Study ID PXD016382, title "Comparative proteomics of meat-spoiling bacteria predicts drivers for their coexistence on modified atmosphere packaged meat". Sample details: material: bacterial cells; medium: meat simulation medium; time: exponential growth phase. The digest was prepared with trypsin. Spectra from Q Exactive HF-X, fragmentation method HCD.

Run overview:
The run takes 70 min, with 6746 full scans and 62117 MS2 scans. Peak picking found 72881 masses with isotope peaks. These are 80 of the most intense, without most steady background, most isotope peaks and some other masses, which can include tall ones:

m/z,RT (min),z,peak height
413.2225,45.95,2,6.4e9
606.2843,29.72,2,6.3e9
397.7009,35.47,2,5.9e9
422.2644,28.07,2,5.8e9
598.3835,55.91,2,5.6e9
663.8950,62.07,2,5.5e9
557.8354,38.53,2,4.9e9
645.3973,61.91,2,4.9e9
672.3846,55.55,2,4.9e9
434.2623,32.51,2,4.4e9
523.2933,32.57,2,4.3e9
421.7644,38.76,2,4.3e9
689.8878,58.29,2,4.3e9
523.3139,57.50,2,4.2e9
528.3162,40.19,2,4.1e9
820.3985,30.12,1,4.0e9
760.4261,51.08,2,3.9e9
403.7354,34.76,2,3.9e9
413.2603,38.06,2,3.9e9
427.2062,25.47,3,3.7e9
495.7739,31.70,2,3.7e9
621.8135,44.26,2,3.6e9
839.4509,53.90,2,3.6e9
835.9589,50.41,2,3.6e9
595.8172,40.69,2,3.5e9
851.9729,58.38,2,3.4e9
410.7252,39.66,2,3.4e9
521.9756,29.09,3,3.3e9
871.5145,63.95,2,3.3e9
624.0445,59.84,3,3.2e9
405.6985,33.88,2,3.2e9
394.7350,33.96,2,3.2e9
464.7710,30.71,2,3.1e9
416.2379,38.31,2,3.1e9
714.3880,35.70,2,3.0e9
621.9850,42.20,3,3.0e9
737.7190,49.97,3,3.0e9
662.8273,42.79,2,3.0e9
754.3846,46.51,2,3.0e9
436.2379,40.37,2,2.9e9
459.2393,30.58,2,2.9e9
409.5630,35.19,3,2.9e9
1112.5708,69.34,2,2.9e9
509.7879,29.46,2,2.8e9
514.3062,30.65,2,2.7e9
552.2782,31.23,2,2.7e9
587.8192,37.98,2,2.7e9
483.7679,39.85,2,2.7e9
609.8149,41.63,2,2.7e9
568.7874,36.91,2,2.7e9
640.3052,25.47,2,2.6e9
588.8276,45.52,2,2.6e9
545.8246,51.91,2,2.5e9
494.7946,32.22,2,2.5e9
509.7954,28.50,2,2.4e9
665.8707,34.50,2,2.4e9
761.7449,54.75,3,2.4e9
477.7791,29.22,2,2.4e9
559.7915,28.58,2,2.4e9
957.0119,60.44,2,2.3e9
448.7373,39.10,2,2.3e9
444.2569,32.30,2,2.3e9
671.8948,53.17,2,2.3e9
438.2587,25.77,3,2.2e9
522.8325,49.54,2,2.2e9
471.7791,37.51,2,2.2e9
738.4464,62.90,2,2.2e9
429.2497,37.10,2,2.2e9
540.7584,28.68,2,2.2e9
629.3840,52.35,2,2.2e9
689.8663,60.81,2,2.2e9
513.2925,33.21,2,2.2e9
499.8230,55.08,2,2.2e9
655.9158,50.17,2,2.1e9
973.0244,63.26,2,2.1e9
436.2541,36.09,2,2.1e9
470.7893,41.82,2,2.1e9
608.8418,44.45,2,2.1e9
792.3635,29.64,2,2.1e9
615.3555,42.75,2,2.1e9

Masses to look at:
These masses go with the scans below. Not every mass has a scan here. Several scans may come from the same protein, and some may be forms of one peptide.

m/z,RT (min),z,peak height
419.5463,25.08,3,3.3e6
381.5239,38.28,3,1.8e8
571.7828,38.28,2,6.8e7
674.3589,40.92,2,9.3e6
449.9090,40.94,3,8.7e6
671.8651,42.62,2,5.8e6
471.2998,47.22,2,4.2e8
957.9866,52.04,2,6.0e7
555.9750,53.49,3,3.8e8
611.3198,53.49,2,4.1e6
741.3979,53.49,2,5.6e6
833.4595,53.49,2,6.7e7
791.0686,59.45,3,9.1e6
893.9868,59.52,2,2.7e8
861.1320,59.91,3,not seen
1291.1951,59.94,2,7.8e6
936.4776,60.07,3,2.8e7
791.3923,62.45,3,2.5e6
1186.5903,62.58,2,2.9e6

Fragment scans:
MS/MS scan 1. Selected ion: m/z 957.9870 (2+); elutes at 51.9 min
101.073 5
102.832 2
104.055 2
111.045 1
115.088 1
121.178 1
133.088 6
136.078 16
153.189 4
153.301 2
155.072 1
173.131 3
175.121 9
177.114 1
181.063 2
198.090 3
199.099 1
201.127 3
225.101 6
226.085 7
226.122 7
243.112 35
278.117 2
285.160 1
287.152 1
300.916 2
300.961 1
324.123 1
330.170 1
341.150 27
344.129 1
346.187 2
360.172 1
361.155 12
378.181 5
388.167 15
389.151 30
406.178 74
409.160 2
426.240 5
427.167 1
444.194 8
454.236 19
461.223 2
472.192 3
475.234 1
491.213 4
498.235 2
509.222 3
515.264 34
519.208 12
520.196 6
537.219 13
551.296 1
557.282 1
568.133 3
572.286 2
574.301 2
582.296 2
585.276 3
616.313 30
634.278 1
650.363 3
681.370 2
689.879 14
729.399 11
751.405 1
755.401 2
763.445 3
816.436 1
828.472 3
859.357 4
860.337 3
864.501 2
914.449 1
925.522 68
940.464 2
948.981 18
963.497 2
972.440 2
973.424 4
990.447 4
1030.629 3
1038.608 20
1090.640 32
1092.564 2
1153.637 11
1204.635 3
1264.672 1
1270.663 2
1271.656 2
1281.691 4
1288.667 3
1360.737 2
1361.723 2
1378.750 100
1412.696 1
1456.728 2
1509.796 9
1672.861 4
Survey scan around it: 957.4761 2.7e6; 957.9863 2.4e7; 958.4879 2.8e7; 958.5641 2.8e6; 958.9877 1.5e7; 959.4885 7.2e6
Best hit: QNYMPQDLPVITPQDR 99%
From: Tyrosine decarboxylase (tdc, A0AAW8R8H0)
Ions assigned: 1378.750 y12, 406.178 b3, 925.522 y8, 243.112 b2, 515.264 y4, 616.313 y5, 389.151 b3-NH3, 341.150 int(PQD), 1038.608 y9, 454.236 int(PQDL), 948.981 p-H2O 2+, 136.078 Y immonium, 388.167 b3-H2O, 689.879 y12 2+, 537.219 b4, 519.208 b4-H2O, 729.399 y6, 1153.637 y10, 175.121 y1, 1509.796 y13, 226.122 int(PQ), 226.085 b2-NH3, 225.101 b2-H2O, 520.196 b4-NH3, 101.073 a1, 378.181 a3, 1281.691 y11, 859.357 b7-H2O, 990.447 b8, 1672.861 y14, 973.424 b8-NH3, 509.222 a4, 650.363 int(PQDLPV), 860.337 b7-NH3, 472.192 int(MPQD), 828.472 y7, 755.401 y13 2+, 278.117 int(NY), 498.235 y4-NH3, 104.055 M immonium, 1360.737 y12-H2O, 681.370 y12-NH3 2+, 409.160 int(NYM), 1361.723 y12-NH3, 972.440 b8-H2O, 634.278 b5, 1264.672 y11-NH3

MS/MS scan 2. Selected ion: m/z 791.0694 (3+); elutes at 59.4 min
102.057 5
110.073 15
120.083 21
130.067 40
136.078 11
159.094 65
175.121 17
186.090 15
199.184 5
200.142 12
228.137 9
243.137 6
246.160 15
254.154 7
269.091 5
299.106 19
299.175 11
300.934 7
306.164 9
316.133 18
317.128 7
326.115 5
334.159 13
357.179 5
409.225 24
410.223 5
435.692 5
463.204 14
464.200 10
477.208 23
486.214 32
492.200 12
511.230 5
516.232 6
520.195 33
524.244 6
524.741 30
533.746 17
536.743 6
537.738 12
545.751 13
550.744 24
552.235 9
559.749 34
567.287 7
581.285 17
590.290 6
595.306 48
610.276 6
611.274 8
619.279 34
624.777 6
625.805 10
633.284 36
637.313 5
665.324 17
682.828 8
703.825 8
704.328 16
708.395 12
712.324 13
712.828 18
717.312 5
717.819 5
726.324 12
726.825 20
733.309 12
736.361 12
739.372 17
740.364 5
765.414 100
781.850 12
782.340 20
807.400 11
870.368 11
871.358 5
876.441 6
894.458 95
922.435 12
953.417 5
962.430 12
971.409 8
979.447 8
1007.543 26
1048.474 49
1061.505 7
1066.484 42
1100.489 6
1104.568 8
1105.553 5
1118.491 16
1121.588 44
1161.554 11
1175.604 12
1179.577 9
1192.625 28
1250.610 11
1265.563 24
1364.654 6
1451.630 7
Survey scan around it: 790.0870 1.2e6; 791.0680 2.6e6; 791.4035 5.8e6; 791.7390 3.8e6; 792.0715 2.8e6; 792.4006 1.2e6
Best hit: NGWGHIAADGSIANLEGLWYAR 99%
From: Tyrosine decarboxylase (tdc, A0AAW8R8H0)
Ions assigned: 765.414 y6, 894.458 y7, 159.094 W immonium, 1048.474 b11-H2O, 595.306 y4, 1121.588 y9, 1066.484 b11, 524.741 b11-H2O 2+, 1192.625 y10, 1007.543 y8, 409.225 y3, 739.372 b15 2+, 581.285 b12-H2O 2+, 175.121 y1, 533.746 b11 2+, 665.324 b6, 246.160 y2, 186.090 int(AN), 110.073 H immonium, 1175.604 y10-NH3, 922.435 b9, 200.142 int(NL-CO), 962.430 b10-NH3, 708.395 y5, 736.361 b7, 807.400 b8, 1250.610 b13, 1161.554 b12-H2O, 136.078 Y immonium, 299.175 int(IAN), 625.805 b13 2+, 228.137 int(NL), 1179.577 b12, 552.235 b5, 979.447 b10, 1104.568 y9-NH3, 682.828 b14 2+, 590.290 b12 2+, 876.441 y7-H2O, 524.244 a5, 243.137 int(LE), 1364.654 b14, 102.057 E immonium, 357.179 int(NLE)

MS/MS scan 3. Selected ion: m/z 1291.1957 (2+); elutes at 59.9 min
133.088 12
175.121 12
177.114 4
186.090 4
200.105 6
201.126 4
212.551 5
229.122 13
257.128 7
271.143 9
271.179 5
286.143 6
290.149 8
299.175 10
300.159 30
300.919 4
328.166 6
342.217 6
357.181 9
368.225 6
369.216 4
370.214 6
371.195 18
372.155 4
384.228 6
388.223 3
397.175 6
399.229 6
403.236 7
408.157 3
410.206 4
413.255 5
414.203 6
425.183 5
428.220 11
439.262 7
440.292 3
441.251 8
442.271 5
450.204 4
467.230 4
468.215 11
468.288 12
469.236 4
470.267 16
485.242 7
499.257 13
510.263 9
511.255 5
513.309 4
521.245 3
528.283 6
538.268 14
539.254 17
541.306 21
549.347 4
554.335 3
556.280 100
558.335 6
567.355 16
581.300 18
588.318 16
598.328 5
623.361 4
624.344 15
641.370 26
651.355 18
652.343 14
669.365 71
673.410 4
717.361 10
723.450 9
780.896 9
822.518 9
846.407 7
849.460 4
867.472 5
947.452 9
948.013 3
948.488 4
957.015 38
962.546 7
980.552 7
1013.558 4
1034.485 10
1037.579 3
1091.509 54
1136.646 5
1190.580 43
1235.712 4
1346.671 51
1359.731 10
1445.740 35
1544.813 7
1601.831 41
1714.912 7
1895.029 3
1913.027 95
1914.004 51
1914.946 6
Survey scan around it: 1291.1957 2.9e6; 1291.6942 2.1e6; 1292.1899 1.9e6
Best hit: DLAAQGIPTLGVVGVVGSTEEGQIDR 99%
From: Tyrosine decarboxylase (tdc, A0AAW8R8H0)
Ions assigned: 556.280 b6, 1913.027 y19, 669.365 b7, 1091.509 y10, 1346.671 y13, 1190.580 y11, 1601.831 y16, 957.015 y19 2+, 1445.740 y14, 300.159 b3, 641.370 a7, 371.195 b4, 651.355 b7-H2O, 539.254 b6-NH3, 567.355 int(PTLGVV), 588.318 y5, 652.343 b7-NH3, 538.268 b6-H2O, 229.122 b2, 499.257 b5, 468.288 int(PTLGV), 175.121 y1, 428.220 int(EGQI), 299.175 int(QGI), 1034.485 y9, 717.361 y6, 947.452 y8, 357.181 int(QID), 271.143 int(AAQ), 290.149 y2, 1544.813 y15, 403.236 y3, 962.546 b10-H2O, 980.552 b10, 257.128 int(AQG), 1714.912 y17, 846.407 y7, 414.203 int(GQID), 328.166 int(AAQG), 528.283 a6, 384.228 int(LAAQ), 200.105 int(AQ), 370.214 int(AQGI), 867.472 b9, 1136.646 b12, 1013.558 y20 2+, 201.126 a2, 369.216 int(GIPT), 1235.712 b13, 186.090 int(QG), 849.460 b9-H2O, 1037.579 b11, 948.013 y19-H2O 2+

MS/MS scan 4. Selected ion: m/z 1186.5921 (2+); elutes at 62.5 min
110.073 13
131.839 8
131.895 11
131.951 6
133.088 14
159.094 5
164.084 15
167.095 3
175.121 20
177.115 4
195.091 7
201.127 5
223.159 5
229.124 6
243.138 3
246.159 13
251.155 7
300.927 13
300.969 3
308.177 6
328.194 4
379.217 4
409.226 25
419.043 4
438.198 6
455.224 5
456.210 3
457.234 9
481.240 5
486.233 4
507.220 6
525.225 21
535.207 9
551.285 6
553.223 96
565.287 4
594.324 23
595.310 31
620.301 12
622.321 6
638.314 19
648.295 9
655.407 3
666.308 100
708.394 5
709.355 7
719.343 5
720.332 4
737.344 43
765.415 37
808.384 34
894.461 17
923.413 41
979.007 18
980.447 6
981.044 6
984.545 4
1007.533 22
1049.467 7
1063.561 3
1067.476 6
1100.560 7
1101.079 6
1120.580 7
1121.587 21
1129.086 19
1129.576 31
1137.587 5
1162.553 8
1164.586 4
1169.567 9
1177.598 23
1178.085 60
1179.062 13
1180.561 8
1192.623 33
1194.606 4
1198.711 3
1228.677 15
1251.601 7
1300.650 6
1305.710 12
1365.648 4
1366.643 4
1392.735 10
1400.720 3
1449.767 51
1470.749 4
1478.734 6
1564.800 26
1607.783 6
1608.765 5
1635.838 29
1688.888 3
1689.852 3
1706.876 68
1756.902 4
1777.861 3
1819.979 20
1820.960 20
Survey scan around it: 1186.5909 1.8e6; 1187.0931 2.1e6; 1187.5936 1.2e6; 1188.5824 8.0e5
Relative to scan 2, this peptide measures about 0.98 Da heavier. Recurring here: that scan's y3, y4, y5, y6, y7, y8, y9 and y10. Moved by the same mass: scan 2's b5 to 553.223, b6 to 666.308, b7 to 737.344, b8 to 808.384, b9 to 923.413.
Best hit: N[+0.9840]GWGHIAADGSIANLEGLWYAR 98%
From: Tyrosine decarboxylase (tdc, A0AAW8R8H0)
Ions assigned: 666.308 b6, 553.223 b5, 1706.876 y16, 1178.085 p-NH3 2+, 1449.767 y13, 737.344 b7, 923.413 b9, 765.415 y6, 808.384 b8, 1192.623 y10, 595.310 y4, 1635.838 y15, 1564.800 y14, 409.226 y3, 1177.598 p-H2O 2+, 1007.533 y8, 525.225 b11-H2O 2+, 1121.587 y9, 1819.979 y17, 175.121 y1, 1129.086 y21 2+, 638.314 a6, 979.007 y18 2+, 894.461 y7, 110.073 H immonium, 246.159 y2, 1305.710 y11, 1392.735 y12, 648.295 b6-H2O, 535.207 b5-H2O, 1180.561 b12, 1162.553 b12-H2O, 1049.467 b11-H2O, 195.091 int(GH), 709.355 a7, 1100.560 y20 2+, 1251.601 b13, 1120.580 y21-NH3 2+, 251.155 int(HI), 980.447 b10, 1607.783 b16, 1067.476 b11, 1478.734 b15, 308.177 int(GHI), 719.343 b7-H2O, 708.394 y5, 201.127 int(SI), 159.094 W immonium, 223.159 int(HI-CO), 1366.643 b14 isotope, 1365.648 b14, 379.217 int(GHIA), 167.095 int(GH-CO), 1777.861 b18, 1689.852 y16-NH3, 1688.888 y16-H2O, 243.138 int(LE)

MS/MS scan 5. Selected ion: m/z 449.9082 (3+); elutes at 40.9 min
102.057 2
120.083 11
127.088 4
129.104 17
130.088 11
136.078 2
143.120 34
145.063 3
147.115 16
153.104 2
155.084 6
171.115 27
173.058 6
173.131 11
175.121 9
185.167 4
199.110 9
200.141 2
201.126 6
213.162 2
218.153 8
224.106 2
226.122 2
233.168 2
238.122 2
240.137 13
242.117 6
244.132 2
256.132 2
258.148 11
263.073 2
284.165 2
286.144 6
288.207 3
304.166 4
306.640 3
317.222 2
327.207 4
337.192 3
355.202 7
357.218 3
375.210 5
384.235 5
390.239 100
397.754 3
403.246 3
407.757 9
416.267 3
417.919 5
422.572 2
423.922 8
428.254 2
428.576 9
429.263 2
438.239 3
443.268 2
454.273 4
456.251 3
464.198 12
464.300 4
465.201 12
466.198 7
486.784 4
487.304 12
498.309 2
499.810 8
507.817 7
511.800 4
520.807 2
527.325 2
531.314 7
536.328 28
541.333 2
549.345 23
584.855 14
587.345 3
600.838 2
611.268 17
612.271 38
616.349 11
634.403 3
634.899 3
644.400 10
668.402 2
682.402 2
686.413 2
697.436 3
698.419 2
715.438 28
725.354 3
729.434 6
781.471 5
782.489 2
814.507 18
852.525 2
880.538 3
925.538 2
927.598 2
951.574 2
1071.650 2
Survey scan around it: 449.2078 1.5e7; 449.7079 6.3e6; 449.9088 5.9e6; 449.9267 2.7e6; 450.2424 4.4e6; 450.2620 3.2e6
Best hit: M[+15.9949]DIDKLEAQIR 90%
From: Tyrosine decarboxylase (tdc, A0AAW8R8H0)
Ions assigned: 487.304 y4, 616.349 y5, 175.121 y1, 428.576 p-CH4SO 3+, 729.434 y6, 486.784 y8 2+, 416.267 y3, 288.207 y2, 263.073 b2, 102.057 E immonium, 600.838 y10 2+

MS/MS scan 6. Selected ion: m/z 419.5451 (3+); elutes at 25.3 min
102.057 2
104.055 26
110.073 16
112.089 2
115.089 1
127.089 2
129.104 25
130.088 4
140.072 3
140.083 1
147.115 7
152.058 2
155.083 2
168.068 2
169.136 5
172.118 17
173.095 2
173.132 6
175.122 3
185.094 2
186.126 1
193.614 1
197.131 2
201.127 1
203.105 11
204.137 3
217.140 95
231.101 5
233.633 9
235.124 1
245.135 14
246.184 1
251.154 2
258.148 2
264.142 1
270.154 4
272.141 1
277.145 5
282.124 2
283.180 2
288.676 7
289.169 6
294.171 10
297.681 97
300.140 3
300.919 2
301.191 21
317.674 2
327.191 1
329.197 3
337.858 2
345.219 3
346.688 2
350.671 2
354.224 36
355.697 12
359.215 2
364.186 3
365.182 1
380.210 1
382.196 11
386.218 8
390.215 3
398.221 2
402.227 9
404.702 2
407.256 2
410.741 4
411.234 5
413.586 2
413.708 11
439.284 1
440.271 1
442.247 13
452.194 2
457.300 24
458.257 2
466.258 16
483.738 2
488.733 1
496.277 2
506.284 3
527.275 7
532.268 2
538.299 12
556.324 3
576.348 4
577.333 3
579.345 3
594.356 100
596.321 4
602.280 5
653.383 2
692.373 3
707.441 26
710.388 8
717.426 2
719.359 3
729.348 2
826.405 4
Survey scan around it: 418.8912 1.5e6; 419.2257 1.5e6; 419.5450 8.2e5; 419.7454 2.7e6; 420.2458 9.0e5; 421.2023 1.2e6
Best hit: TESLPW[+15.9949]HSAGR 40%
From: Tyrosine decarboxylase (tdc, A0AAW8R8H0), if the peptide is right
Ions assigned: 110.073 H immonium, 413.708 y7 2+, 203.105 a2, 527.275 y5, 231.101 b2, 826.405 y7, 390.215 y4, 175.122 y1, 404.702 y7-H2O 2+, 112.089 R-NH3 immonium, 729.348 y6, 102.057 E immonium, 365.182 y6 2+, 264.142 y5 2+

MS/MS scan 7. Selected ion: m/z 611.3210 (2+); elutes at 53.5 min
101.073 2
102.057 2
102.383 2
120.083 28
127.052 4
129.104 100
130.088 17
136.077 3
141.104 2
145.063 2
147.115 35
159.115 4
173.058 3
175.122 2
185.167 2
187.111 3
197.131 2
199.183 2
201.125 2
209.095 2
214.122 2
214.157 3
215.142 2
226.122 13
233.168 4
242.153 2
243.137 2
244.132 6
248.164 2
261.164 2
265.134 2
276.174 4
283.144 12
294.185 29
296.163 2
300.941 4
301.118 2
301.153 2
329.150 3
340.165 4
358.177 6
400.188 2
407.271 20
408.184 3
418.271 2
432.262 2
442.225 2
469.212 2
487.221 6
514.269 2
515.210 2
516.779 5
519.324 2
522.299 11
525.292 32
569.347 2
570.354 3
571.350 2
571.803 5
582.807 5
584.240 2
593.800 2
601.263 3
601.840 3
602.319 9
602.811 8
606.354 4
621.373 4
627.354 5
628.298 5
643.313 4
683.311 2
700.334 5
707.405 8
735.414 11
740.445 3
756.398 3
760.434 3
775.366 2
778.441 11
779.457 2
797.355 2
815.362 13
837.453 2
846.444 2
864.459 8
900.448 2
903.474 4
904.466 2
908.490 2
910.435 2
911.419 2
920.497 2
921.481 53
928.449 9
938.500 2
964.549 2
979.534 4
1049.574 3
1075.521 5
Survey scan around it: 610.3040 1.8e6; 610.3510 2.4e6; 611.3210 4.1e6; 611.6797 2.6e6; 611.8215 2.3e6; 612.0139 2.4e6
Best hit: GDKGENVDLFK 99%
From: Tyrosine decarboxylase (tdc, A0AAW8R8H0)
Ions assigned: 129.104 y1-H2O, 921.481 y8, 147.115 y1, 525.292 y9 2+, 294.185 y2, 120.083 F immonium, 407.271 y3, 130.088 y1-NH3, 815.362 b8, 283.144 b3-H2O, 522.299 y4, 735.414 y6, 928.449 b9, 864.459 y7, 487.221 b5, 244.132 int(DK), 358.177 b4, 582.807 y10 2+, 700.334 b7, 516.779 y9-NH3 2+, 1075.521 b10, 233.168 int(LF-CO), 903.474 y8-H2O, 276.174 y2-H2O, 340.165 b4-H2O, 621.373 y5, 408.184 b8 2+, 329.150 int(NVD), 601.263 b6, 173.058 b2, 1049.574 y9, 102.057 E immonium, 145.063 a2, 261.164 int(LF), 301.153 b3, 797.355 b8-H2O, 911.419 b9-NH3, 301.118 int(GEN), 214.122 int(NV), 910.435 b9-H2O, 846.444 y7-H2O, 400.188 int(GENV), 683.311 b7-NH3, 584.240 b6-NH3, 469.212 b5-H2O

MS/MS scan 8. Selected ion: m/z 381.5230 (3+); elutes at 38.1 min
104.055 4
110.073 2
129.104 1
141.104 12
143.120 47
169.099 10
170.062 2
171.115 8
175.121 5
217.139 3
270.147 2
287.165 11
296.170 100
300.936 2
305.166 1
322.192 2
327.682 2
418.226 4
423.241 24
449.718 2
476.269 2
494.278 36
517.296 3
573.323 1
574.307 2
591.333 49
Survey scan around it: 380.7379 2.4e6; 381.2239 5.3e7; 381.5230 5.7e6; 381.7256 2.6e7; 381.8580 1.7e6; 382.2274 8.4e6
Best hit: MIDEHVGWR 90%
From: Tyrosine decarboxylase (tdc, A0AAW8R8H0)
Ions assigned: 175.121 y1, 104.055 M immonium, 418.226 y3, 517.296 y4, 217.139 a2, 327.682 y5 2+, 110.073 H immonium, 449.718 y7 2+

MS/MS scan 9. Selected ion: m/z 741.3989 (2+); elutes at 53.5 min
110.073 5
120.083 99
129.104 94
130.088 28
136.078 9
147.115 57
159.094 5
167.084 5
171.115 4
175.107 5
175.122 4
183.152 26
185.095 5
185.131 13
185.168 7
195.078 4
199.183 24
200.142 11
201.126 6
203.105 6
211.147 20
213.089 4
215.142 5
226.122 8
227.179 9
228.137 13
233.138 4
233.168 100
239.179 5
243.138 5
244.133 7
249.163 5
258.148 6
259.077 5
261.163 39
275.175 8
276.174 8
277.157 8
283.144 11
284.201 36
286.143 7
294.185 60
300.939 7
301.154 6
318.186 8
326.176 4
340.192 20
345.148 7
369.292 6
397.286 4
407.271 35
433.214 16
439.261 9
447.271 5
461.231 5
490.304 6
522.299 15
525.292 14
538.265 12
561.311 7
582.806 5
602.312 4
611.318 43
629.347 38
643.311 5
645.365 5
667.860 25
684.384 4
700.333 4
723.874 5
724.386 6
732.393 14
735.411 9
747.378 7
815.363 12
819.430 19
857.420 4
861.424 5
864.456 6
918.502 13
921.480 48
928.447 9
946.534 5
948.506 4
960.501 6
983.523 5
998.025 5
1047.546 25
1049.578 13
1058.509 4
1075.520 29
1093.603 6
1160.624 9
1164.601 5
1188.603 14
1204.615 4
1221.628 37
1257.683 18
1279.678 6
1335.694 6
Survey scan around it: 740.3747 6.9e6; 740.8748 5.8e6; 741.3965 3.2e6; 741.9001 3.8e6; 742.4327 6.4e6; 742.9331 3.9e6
Relative to scan 7, the neutral mass is about 260.16 Da heavier. The two peak together, so the shorter may have broken off the longer in the ion source. Shared peaks include that scan's y3, y4, y6, y7, y8, y9, y9 2+ and y10 2+. Moved by the same mass: scan 7's b2 to 433.214 (b4 here), b3 to 561.311 (b5 here), b5 to 747.378 (b7 here), b6 to 861.424 (b8 here), b7 to 960.501 (b9 here).
Best hit: FLGDKGENVDLFK 99%
From: Tyrosine decarboxylase (tdc, A0AAW8R8H0)
Ions assigned: 233.168 a2, 120.083 F immonium, 129.104 y1-H2O, 294.185 y2, 147.115 y1, 921.480 y8, 611.318 y11 2+, 261.163 b2, 1221.628 y11, 407.271 y3, 1075.520 b10, 130.088 y1-NH3, 667.860 y12 2+, 433.214 b4, 522.299 y4, 732.393 p-H2O 2+, 1188.603 b11, 525.292 y9 2+, 1049.578 y9, 538.265 b10 2+, 735.411 y6, 277.157 y2-NH3, 318.186 b3, 276.174 y2-H2O, 244.133 int(DK), 561.311 b5, 286.143 int(LGD), 747.378 b7, 864.456 y7, 301.154 b6-NH3 2+, 960.501 b9, 582.806 y10 2+, 861.424 b8, 1164.601 y10, 602.312 y11-H2O 2+, 171.115 int(LG)

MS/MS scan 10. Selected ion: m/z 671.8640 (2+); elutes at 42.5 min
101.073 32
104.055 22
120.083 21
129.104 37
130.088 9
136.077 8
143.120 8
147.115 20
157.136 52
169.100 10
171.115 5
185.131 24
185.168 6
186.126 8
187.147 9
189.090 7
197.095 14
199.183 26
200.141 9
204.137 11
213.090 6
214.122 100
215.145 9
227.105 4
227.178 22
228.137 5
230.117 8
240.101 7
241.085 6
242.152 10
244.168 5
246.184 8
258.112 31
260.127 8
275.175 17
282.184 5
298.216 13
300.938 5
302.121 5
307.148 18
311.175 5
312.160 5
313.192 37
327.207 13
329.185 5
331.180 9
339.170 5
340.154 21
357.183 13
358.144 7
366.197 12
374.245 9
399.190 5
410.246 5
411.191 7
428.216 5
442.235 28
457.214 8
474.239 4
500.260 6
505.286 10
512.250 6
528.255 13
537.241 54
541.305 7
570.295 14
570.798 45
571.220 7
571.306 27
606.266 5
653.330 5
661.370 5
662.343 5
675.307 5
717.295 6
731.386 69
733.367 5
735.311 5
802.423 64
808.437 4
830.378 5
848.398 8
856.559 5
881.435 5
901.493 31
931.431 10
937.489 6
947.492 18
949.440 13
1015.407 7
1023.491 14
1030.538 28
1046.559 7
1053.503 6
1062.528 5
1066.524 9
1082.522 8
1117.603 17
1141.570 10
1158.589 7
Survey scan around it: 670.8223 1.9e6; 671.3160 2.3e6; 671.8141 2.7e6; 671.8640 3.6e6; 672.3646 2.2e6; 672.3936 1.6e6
Best hit: AIQEVAPEMVAGK 99%
From: Tyrosine decarboxylase (tdc, A0AAW8R8H0)
Ions assigned: 731.386 y7, 802.423 y8, 157.136 a2, 570.798 y11-H2O 2+, 313.192 b3, 129.104 y1-H2O, 101.073 Q immonium, 901.493 y9, 1030.538 y10, 442.235 b4, 185.131 b2, 104.055 M immonium, 147.115 y1, 275.175 y3, 357.183 int(QEV), 528.255 int(PEMVA), 366.197 y7 2+, 204.137 y2, 505.286 y5, 1141.570 y11-NH3, 130.088 y1-NH3, 374.245 y4, 186.126 y2-H2O, 457.214 int(PEMV), 1158.589 y11, 541.305 b5, 228.137 int(VAG), 339.170 int(QEV-H2O)

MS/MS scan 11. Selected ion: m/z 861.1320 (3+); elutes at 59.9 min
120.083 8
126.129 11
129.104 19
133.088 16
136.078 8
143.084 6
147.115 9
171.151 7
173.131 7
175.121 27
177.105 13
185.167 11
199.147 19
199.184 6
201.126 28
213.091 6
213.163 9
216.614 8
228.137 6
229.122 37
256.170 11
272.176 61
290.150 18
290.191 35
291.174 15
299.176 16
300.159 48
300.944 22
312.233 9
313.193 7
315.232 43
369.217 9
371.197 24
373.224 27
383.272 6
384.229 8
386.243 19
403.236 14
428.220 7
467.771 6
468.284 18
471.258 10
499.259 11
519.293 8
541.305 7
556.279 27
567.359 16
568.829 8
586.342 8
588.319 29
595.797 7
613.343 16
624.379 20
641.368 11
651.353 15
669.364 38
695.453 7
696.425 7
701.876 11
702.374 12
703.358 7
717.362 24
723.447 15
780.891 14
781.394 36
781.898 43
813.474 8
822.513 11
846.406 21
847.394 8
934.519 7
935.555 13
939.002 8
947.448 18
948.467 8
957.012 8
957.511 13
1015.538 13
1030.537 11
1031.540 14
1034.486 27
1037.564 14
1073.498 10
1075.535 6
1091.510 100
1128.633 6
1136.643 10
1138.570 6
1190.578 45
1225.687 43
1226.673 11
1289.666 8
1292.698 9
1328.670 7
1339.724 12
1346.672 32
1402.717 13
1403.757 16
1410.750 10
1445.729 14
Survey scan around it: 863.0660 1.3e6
The same neutral mass as scan 3, at another charge and at about the same time. Recurring here: that scan's y7, y8, y9, y10, y11, y13, y14 and y19 2+.
Best hit: DLAAQGIPTLGVVGVVGSTEEGQIDR 99%
From: Tyrosine decarboxylase (tdc, A0AAW8R8H0)
Ions assigned: 1091.510 y10, 300.159 b3, 1190.578 y11, 669.364 b7, 229.122 b2, 1346.672 y13, 588.319 y5, 201.126 a2, 1034.486 y9, 175.121 y1, 556.279 b6, 371.197 b4, 717.362 y6, 846.406 y7, 199.147 int(VV), 290.150 y2, 947.448 y8, 468.284 int(PTLGV), 567.359 int(PTLGVV), 299.176 int(QGI), 651.353 b7-H2O, 1037.564 b11, 403.236 y3, 1445.729 y14, 957.511 y19 2+ isotope, 499.259 b5, 641.368 a7, 256.170 int(LAA), 1136.643 b12, 1073.498 y10-H2O, 369.217 int(GIPT), 957.012 y19 2+, 384.229 int(LAAQ), 171.151 int(VV-CO), 595.797 y11 2+, 1328.670 y13-H2O, 313.193 int(GVVG), 428.220 int(EGQI), 143.084 int(AA)

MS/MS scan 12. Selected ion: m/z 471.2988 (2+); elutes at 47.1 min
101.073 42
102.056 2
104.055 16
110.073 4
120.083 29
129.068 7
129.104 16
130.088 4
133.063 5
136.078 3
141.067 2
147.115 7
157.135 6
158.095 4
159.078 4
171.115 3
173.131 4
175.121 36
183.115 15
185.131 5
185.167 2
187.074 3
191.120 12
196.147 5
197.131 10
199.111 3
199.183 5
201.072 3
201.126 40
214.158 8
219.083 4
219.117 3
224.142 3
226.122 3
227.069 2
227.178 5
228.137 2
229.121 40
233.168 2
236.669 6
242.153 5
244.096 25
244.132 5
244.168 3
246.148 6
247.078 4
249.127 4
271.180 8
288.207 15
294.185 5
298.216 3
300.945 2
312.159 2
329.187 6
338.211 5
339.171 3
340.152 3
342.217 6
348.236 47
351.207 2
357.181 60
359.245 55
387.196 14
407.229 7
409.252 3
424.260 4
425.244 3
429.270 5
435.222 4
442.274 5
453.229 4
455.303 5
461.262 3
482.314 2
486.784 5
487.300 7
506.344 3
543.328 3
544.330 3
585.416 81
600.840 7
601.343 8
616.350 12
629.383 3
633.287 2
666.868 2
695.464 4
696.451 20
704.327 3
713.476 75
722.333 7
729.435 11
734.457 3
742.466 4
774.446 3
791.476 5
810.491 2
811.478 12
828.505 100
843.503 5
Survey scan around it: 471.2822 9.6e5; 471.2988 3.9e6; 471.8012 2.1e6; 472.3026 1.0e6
Best hit: IDQIIALR 99%
From: Tyrosine decarboxylase (tdc, A0AAW8R8H0)
Ions assigned: 828.505 y7, 585.416 y5, 713.476 y6, 357.181 b3, 359.245 y3, 101.073 Q immonium, 229.121 b2, 201.126 a2, 175.121 y1, 244.096 int(DQ), 696.451 y6-NH3, 288.207 y2, 811.478 y7-NH3, 214.158 int(QI-CO), 271.180 y2-NH3, 342.217 y3-NH3, 329.187 a3, 157.135 int(IA-CO), 236.669 y4 2+, 242.153 int(QI), 199.183 int(II-CO), 185.131 int(IA), 227.178 int(II), 455.303 y4-NH3, 158.095 y1-NH3, 340.152 b3-NH3, 339.171 b3-H2O, 298.216 int(IIA), 810.491 y7-H2O

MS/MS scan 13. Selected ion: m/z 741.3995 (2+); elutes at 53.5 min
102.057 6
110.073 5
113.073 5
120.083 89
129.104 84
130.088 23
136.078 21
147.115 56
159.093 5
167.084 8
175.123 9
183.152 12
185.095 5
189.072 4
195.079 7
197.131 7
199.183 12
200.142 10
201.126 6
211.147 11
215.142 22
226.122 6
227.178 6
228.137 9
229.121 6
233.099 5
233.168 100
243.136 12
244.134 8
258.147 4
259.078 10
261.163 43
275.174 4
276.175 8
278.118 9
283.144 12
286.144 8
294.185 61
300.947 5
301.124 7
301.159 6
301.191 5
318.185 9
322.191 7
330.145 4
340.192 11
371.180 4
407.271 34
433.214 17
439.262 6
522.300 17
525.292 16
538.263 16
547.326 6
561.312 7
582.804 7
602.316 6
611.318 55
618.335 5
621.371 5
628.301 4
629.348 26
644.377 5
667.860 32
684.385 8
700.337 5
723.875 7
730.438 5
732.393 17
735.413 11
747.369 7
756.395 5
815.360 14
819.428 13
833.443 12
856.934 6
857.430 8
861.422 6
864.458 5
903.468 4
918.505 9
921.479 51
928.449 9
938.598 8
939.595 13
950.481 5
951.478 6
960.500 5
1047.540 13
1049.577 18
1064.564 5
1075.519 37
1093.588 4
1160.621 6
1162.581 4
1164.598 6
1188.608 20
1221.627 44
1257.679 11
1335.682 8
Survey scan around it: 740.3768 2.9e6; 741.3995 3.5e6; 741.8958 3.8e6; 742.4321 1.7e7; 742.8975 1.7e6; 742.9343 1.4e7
The same precursor as scan 9 and at about the same time. Shared peaks include scan 9's y8, y9, y9 2+, y10, y10 2+, y11, y11 2+ and y12 2+.
Best hit: FLGDKGENVDLFK 99%
From: Tyrosine decarboxylase (tdc, A0AAW8R8H0)
Ions assigned: 233.168 a2, 120.083 F immonium, 129.104 y1-H2O, 294.185 y2, 147.115 y1, 611.318 y11 2+, 921.479 y8, 1221.627 y11, 261.163 b2, 1075.519 b10, 407.271 y3, 667.860 y12 2+, 130.088 y1-NH3, 1188.608 b11, 1049.577 y9, 522.300 y4, 732.393 p-H2O 2+, 433.214 b4, 525.292 y9 2+, 538.263 b10 2+, 735.413 y6, 318.185 b3, 1335.682 b12, 244.134 int(DK), 276.175 y2-H2O, 286.144 int(LGD), 561.312 b5, 582.804 y10 2+, 102.057 E immonium, 201.126 int(DL-CO), 602.316 y11-H2O 2+, 301.159 b6-NH3 2+, 229.121 int(DL), 1164.598 y10, 861.422 b8, 864.458 y7, 960.500 b9, 618.335 b6, 621.371 y5, 903.468 y8-H2O

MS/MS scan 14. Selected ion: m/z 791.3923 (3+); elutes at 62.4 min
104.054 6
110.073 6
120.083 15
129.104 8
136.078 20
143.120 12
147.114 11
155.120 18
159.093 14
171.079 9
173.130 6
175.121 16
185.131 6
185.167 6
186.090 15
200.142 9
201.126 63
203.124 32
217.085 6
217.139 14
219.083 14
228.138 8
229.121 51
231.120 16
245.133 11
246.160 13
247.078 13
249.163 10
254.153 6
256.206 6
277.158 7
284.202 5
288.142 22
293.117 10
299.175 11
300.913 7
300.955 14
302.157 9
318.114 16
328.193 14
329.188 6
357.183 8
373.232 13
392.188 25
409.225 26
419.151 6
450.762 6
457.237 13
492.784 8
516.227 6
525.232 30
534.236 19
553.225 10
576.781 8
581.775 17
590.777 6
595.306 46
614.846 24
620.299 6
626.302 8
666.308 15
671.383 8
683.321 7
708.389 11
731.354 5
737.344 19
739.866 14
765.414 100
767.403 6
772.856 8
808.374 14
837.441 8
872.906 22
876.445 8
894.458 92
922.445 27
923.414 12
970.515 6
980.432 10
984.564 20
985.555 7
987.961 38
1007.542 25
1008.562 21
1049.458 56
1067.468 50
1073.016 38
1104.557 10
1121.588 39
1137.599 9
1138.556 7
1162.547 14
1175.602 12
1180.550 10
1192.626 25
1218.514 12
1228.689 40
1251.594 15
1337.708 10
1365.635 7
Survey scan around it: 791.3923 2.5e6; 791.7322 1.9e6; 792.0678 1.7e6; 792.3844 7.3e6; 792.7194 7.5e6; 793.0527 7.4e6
Same neutral mass as scan 4, at another charge and at about the same time. Recurring here: scan 4's y3, y4, y5, y6, y7, y8, y9 and y10.
Best hit: N[+0.9840]GWGHIAADGSIANLEGLWYAR 95%
From: Tyrosine decarboxylase (tdc, A0AAW8R8H0)
Ions assigned: 765.414 y6, 894.458 y7, 201.126 int(SI), 1049.458 b11-H2O, 1067.468 b11, 595.306 y4, 1121.588 y9, 525.232 b11-H2O 2+, 409.225 y3, 1007.542 y8, 1192.626 y10, 136.078 Y immonium, 534.236 b11 2+, 737.344 b7, 581.775 b12-H2O 2+, 175.121 y1, 186.090 int(AN), 1251.594 b13, 666.308 b6, 159.093 W immonium, 1162.547 b12-H2O, 739.866 b15 2+, 246.160 y2, 1175.602 y10-NH3, 923.414 b9, 299.175 int(IAN), 708.389 y5, 1180.550 b12, 1104.557 y9-NH3, 553.225 b5, 980.432 b10, 200.142 int(NL-CO), 357.183 int(NLE), 228.138 int(NL), 626.302 b13 2+, 876.445 y7-H2O, 683.321 b14 2+, 1365.635 b14, 110.073 H immonium, 329.188 int(GSIA), 590.777 b12 2+, 173.130 int(SI-CO), 185.131 int(IA), 731.354 b15-NH3 2+

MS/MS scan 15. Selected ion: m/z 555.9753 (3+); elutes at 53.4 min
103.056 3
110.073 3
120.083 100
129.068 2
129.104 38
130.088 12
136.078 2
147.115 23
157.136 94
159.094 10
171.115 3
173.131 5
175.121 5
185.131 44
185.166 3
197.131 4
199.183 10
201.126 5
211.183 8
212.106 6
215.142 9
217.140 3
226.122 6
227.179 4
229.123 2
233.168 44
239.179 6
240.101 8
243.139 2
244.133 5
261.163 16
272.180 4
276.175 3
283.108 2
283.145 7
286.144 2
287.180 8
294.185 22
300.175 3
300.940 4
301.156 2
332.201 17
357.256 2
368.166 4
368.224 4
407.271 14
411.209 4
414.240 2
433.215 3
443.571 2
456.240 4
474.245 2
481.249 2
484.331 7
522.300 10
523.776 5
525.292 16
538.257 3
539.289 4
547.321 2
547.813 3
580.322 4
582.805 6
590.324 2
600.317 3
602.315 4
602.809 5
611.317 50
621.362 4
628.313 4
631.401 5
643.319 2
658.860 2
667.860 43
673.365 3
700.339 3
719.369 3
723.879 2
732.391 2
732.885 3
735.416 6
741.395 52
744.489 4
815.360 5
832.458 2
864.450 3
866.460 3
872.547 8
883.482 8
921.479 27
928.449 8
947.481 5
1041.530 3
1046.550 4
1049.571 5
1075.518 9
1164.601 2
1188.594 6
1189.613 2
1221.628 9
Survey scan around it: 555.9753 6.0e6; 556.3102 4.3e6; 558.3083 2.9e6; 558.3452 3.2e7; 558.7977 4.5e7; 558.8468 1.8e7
Relative to scan 13, the neutral mass is about 184.12 Da heavier. The two peak together, so the shorter may have broken off the longer in the ion source. Shared peaks include that scan's y8, y9, y9 2+, y10, y10 2+, y11, y11 2+ and y12 2+.
Best hit: ALFLGDKGENVDLFK 99%
From: Tyrosine decarboxylase (tdc, A0AAW8R8H0)
Ions assigned: 120.083 F immonium, 157.136 a2, 741.395 y13 2+, 611.317 y11 2+, 233.168 int(LF-CO), 185.131 b2, 667.860 y12 2+, 129.104 y1-H2O, 921.479 y8, 147.115 y1, 294.185 y2, 332.201 b3, 525.292 y9 2+, 261.163 int(LF), 407.271 y3, 130.088 y1-NH3, 522.300 y4, 1221.628 y11, 735.416 y6, 582.805 y10 2+, 1049.571 y9, 201.126 int(DL-CO), 244.133 int(DK), 602.809 y11-NH3 2+, 602.315 y11-H2O 2+, 276.175 y2-H2O, 864.450 y7, 732.885 y13-NH3 2+, 433.215 int(FLGD), 171.115 int(LG), 301.156 int(GDK), 286.144 int(LGD), 732.391 y13-H2O 2+, 414.240 int(LGDK), 658.860 y12-H2O 2+, 1164.601 y10, 229.123 int(DL)

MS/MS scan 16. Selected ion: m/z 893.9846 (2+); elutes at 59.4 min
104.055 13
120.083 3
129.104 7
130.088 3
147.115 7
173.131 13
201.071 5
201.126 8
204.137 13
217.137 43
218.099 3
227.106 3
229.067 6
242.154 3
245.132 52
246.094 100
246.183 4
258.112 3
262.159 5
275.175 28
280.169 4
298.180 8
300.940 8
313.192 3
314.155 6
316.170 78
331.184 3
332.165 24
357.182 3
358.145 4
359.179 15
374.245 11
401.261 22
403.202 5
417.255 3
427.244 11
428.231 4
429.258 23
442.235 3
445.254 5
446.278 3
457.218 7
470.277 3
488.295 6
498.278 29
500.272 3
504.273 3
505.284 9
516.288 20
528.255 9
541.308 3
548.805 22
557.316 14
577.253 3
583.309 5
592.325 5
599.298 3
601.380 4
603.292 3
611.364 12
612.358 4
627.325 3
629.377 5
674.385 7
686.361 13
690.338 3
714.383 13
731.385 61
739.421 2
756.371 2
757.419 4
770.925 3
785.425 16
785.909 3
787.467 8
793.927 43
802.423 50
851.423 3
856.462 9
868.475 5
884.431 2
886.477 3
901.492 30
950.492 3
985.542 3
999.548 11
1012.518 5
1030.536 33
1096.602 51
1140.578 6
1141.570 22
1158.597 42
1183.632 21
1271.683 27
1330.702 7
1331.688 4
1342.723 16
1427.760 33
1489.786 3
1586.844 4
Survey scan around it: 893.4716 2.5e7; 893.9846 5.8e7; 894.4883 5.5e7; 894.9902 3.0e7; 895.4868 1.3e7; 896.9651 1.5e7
Compared with scan 10, this peptide measures about 444.24 Da heavier. The peaks in common include scan 10's y3, y4, y5, y7, y8, y9, y10 and y11. Shifted by that mass: that scan's b2 to 629.377 (b6 here), b4 to 886.477 (b8 here), b5 to 985.542 (b9 here).
Best hit: SLPFAIQEVAPEMVAGK 99%
From: Tyrosine decarboxylase (tdc, A0AAW8R8H0)
Ions assigned: 316.170 int(PFA), 731.385 y7, 245.132 int(PF), 802.423 y8, 793.927 y15 2+, 217.137 int(PF-CO), 1158.597 y11, 1030.536 y10, 901.492 y9, 498.278 b5-H2O, 275.175 y3, 1271.683 y12, 429.258 int(LPFA), 1141.570 y11-NH3, 516.288 b5, 1342.723 y13, 557.316 int(PFAIQ), 173.131 a2, 204.137 y2, 686.361 int(PFAIQE), 104.055 M immonium, 611.364 b6-H2O, 374.245 y4, 505.284 y5, 528.255 int(PEMVA), 298.180 b3, 201.126 b2, 457.218 int(PEMV), 129.104 y1-H2O, 147.115 y1, 488.295 a5, 1140.578 y11-H2O, 445.254 b4, 1012.518 y10-H2O, 868.475 b8-H2O, 629.377 b6, 280.169 b3-H2O, 1586.844 y15, 358.145 int(PEM), 601.380 a6, 357.182 int(QEV), 886.477 b8, 227.106 int(PE), 130.088 y1-NH3, 258.112 int(QE), 120.083 F immonium, 417.255 a4, 1489.786 y14, 442.235 int(AIQE), 313.192 int(AIQ), 242.154 int(IQ), 985.542 b9, 739.421 b7-H2O
Likely co-fragmented peptide: MNIPFSPPDIGIEEVK, 2+, precursor 893.47. Ions: 246.094 b2, 246.183 y2, 359.179 b3, 504.273 y4, 690.338 b6, 787.467 y7, 999.548 y9, 1096.602 y10, 1183.632 y11, 1330.702 y12, 1427.760 y13

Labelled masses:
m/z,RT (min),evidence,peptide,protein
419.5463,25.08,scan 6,TESLPW[+15.9949]HSAGR (only a guess),"tdc, if the peptide is right"
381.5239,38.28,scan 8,MIDEHVGWR,tdc
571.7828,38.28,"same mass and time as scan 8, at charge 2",MIDEHVGWR,tdc
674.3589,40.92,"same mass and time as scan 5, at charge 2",M[+15.9949]DIDKLEAQIR,tdc
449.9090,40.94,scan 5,M[+15.9949]DIDKLEAQIR,tdc
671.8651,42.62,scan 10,AIQEVAPEMVAGK,tdc
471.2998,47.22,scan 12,IDQIIALR,tdc
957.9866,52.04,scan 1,QNYMPQDLPVITPQDR,tdc
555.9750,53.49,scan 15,ALFLGDKGENVDLFK,tdc
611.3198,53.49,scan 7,GDKGENVDLFK,tdc
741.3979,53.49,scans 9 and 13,FLGDKGENVDLFK,tdc
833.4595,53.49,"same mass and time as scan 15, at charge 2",ALFLGDKGENVDLFK,tdc
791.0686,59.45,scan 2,NGWGHIAADGSIANLEGLWYAR,tdc
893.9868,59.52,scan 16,SLPFAIQEVAPEMVAGK,tdc
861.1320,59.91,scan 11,DLAAQGIPTLGVVGVVGSTEEGQIDR,tdc
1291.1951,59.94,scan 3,DLAAQGIPTLGVVGVVGSTEEGQIDR,tdc
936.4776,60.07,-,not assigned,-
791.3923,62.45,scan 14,N[+0.9840]GWGHIAADGSIANLEGLWYAR,tdc
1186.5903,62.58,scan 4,N[+0.9840]GWGHIAADGSIANLEGLWYAR,tdc

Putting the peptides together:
- Scans 1, 2, 3, 4, 5, 7, 8, 9, 10, 11, 12, 13, 14, 15 and 16: 11 peptides of Tyrosine decarboxylase (tdc, A0AAW8R8H0). These scans cover residues 14-28, 34-58, 148-169, 173-189 and 268-312 of its 620 residues. Scan 6 may belong here too.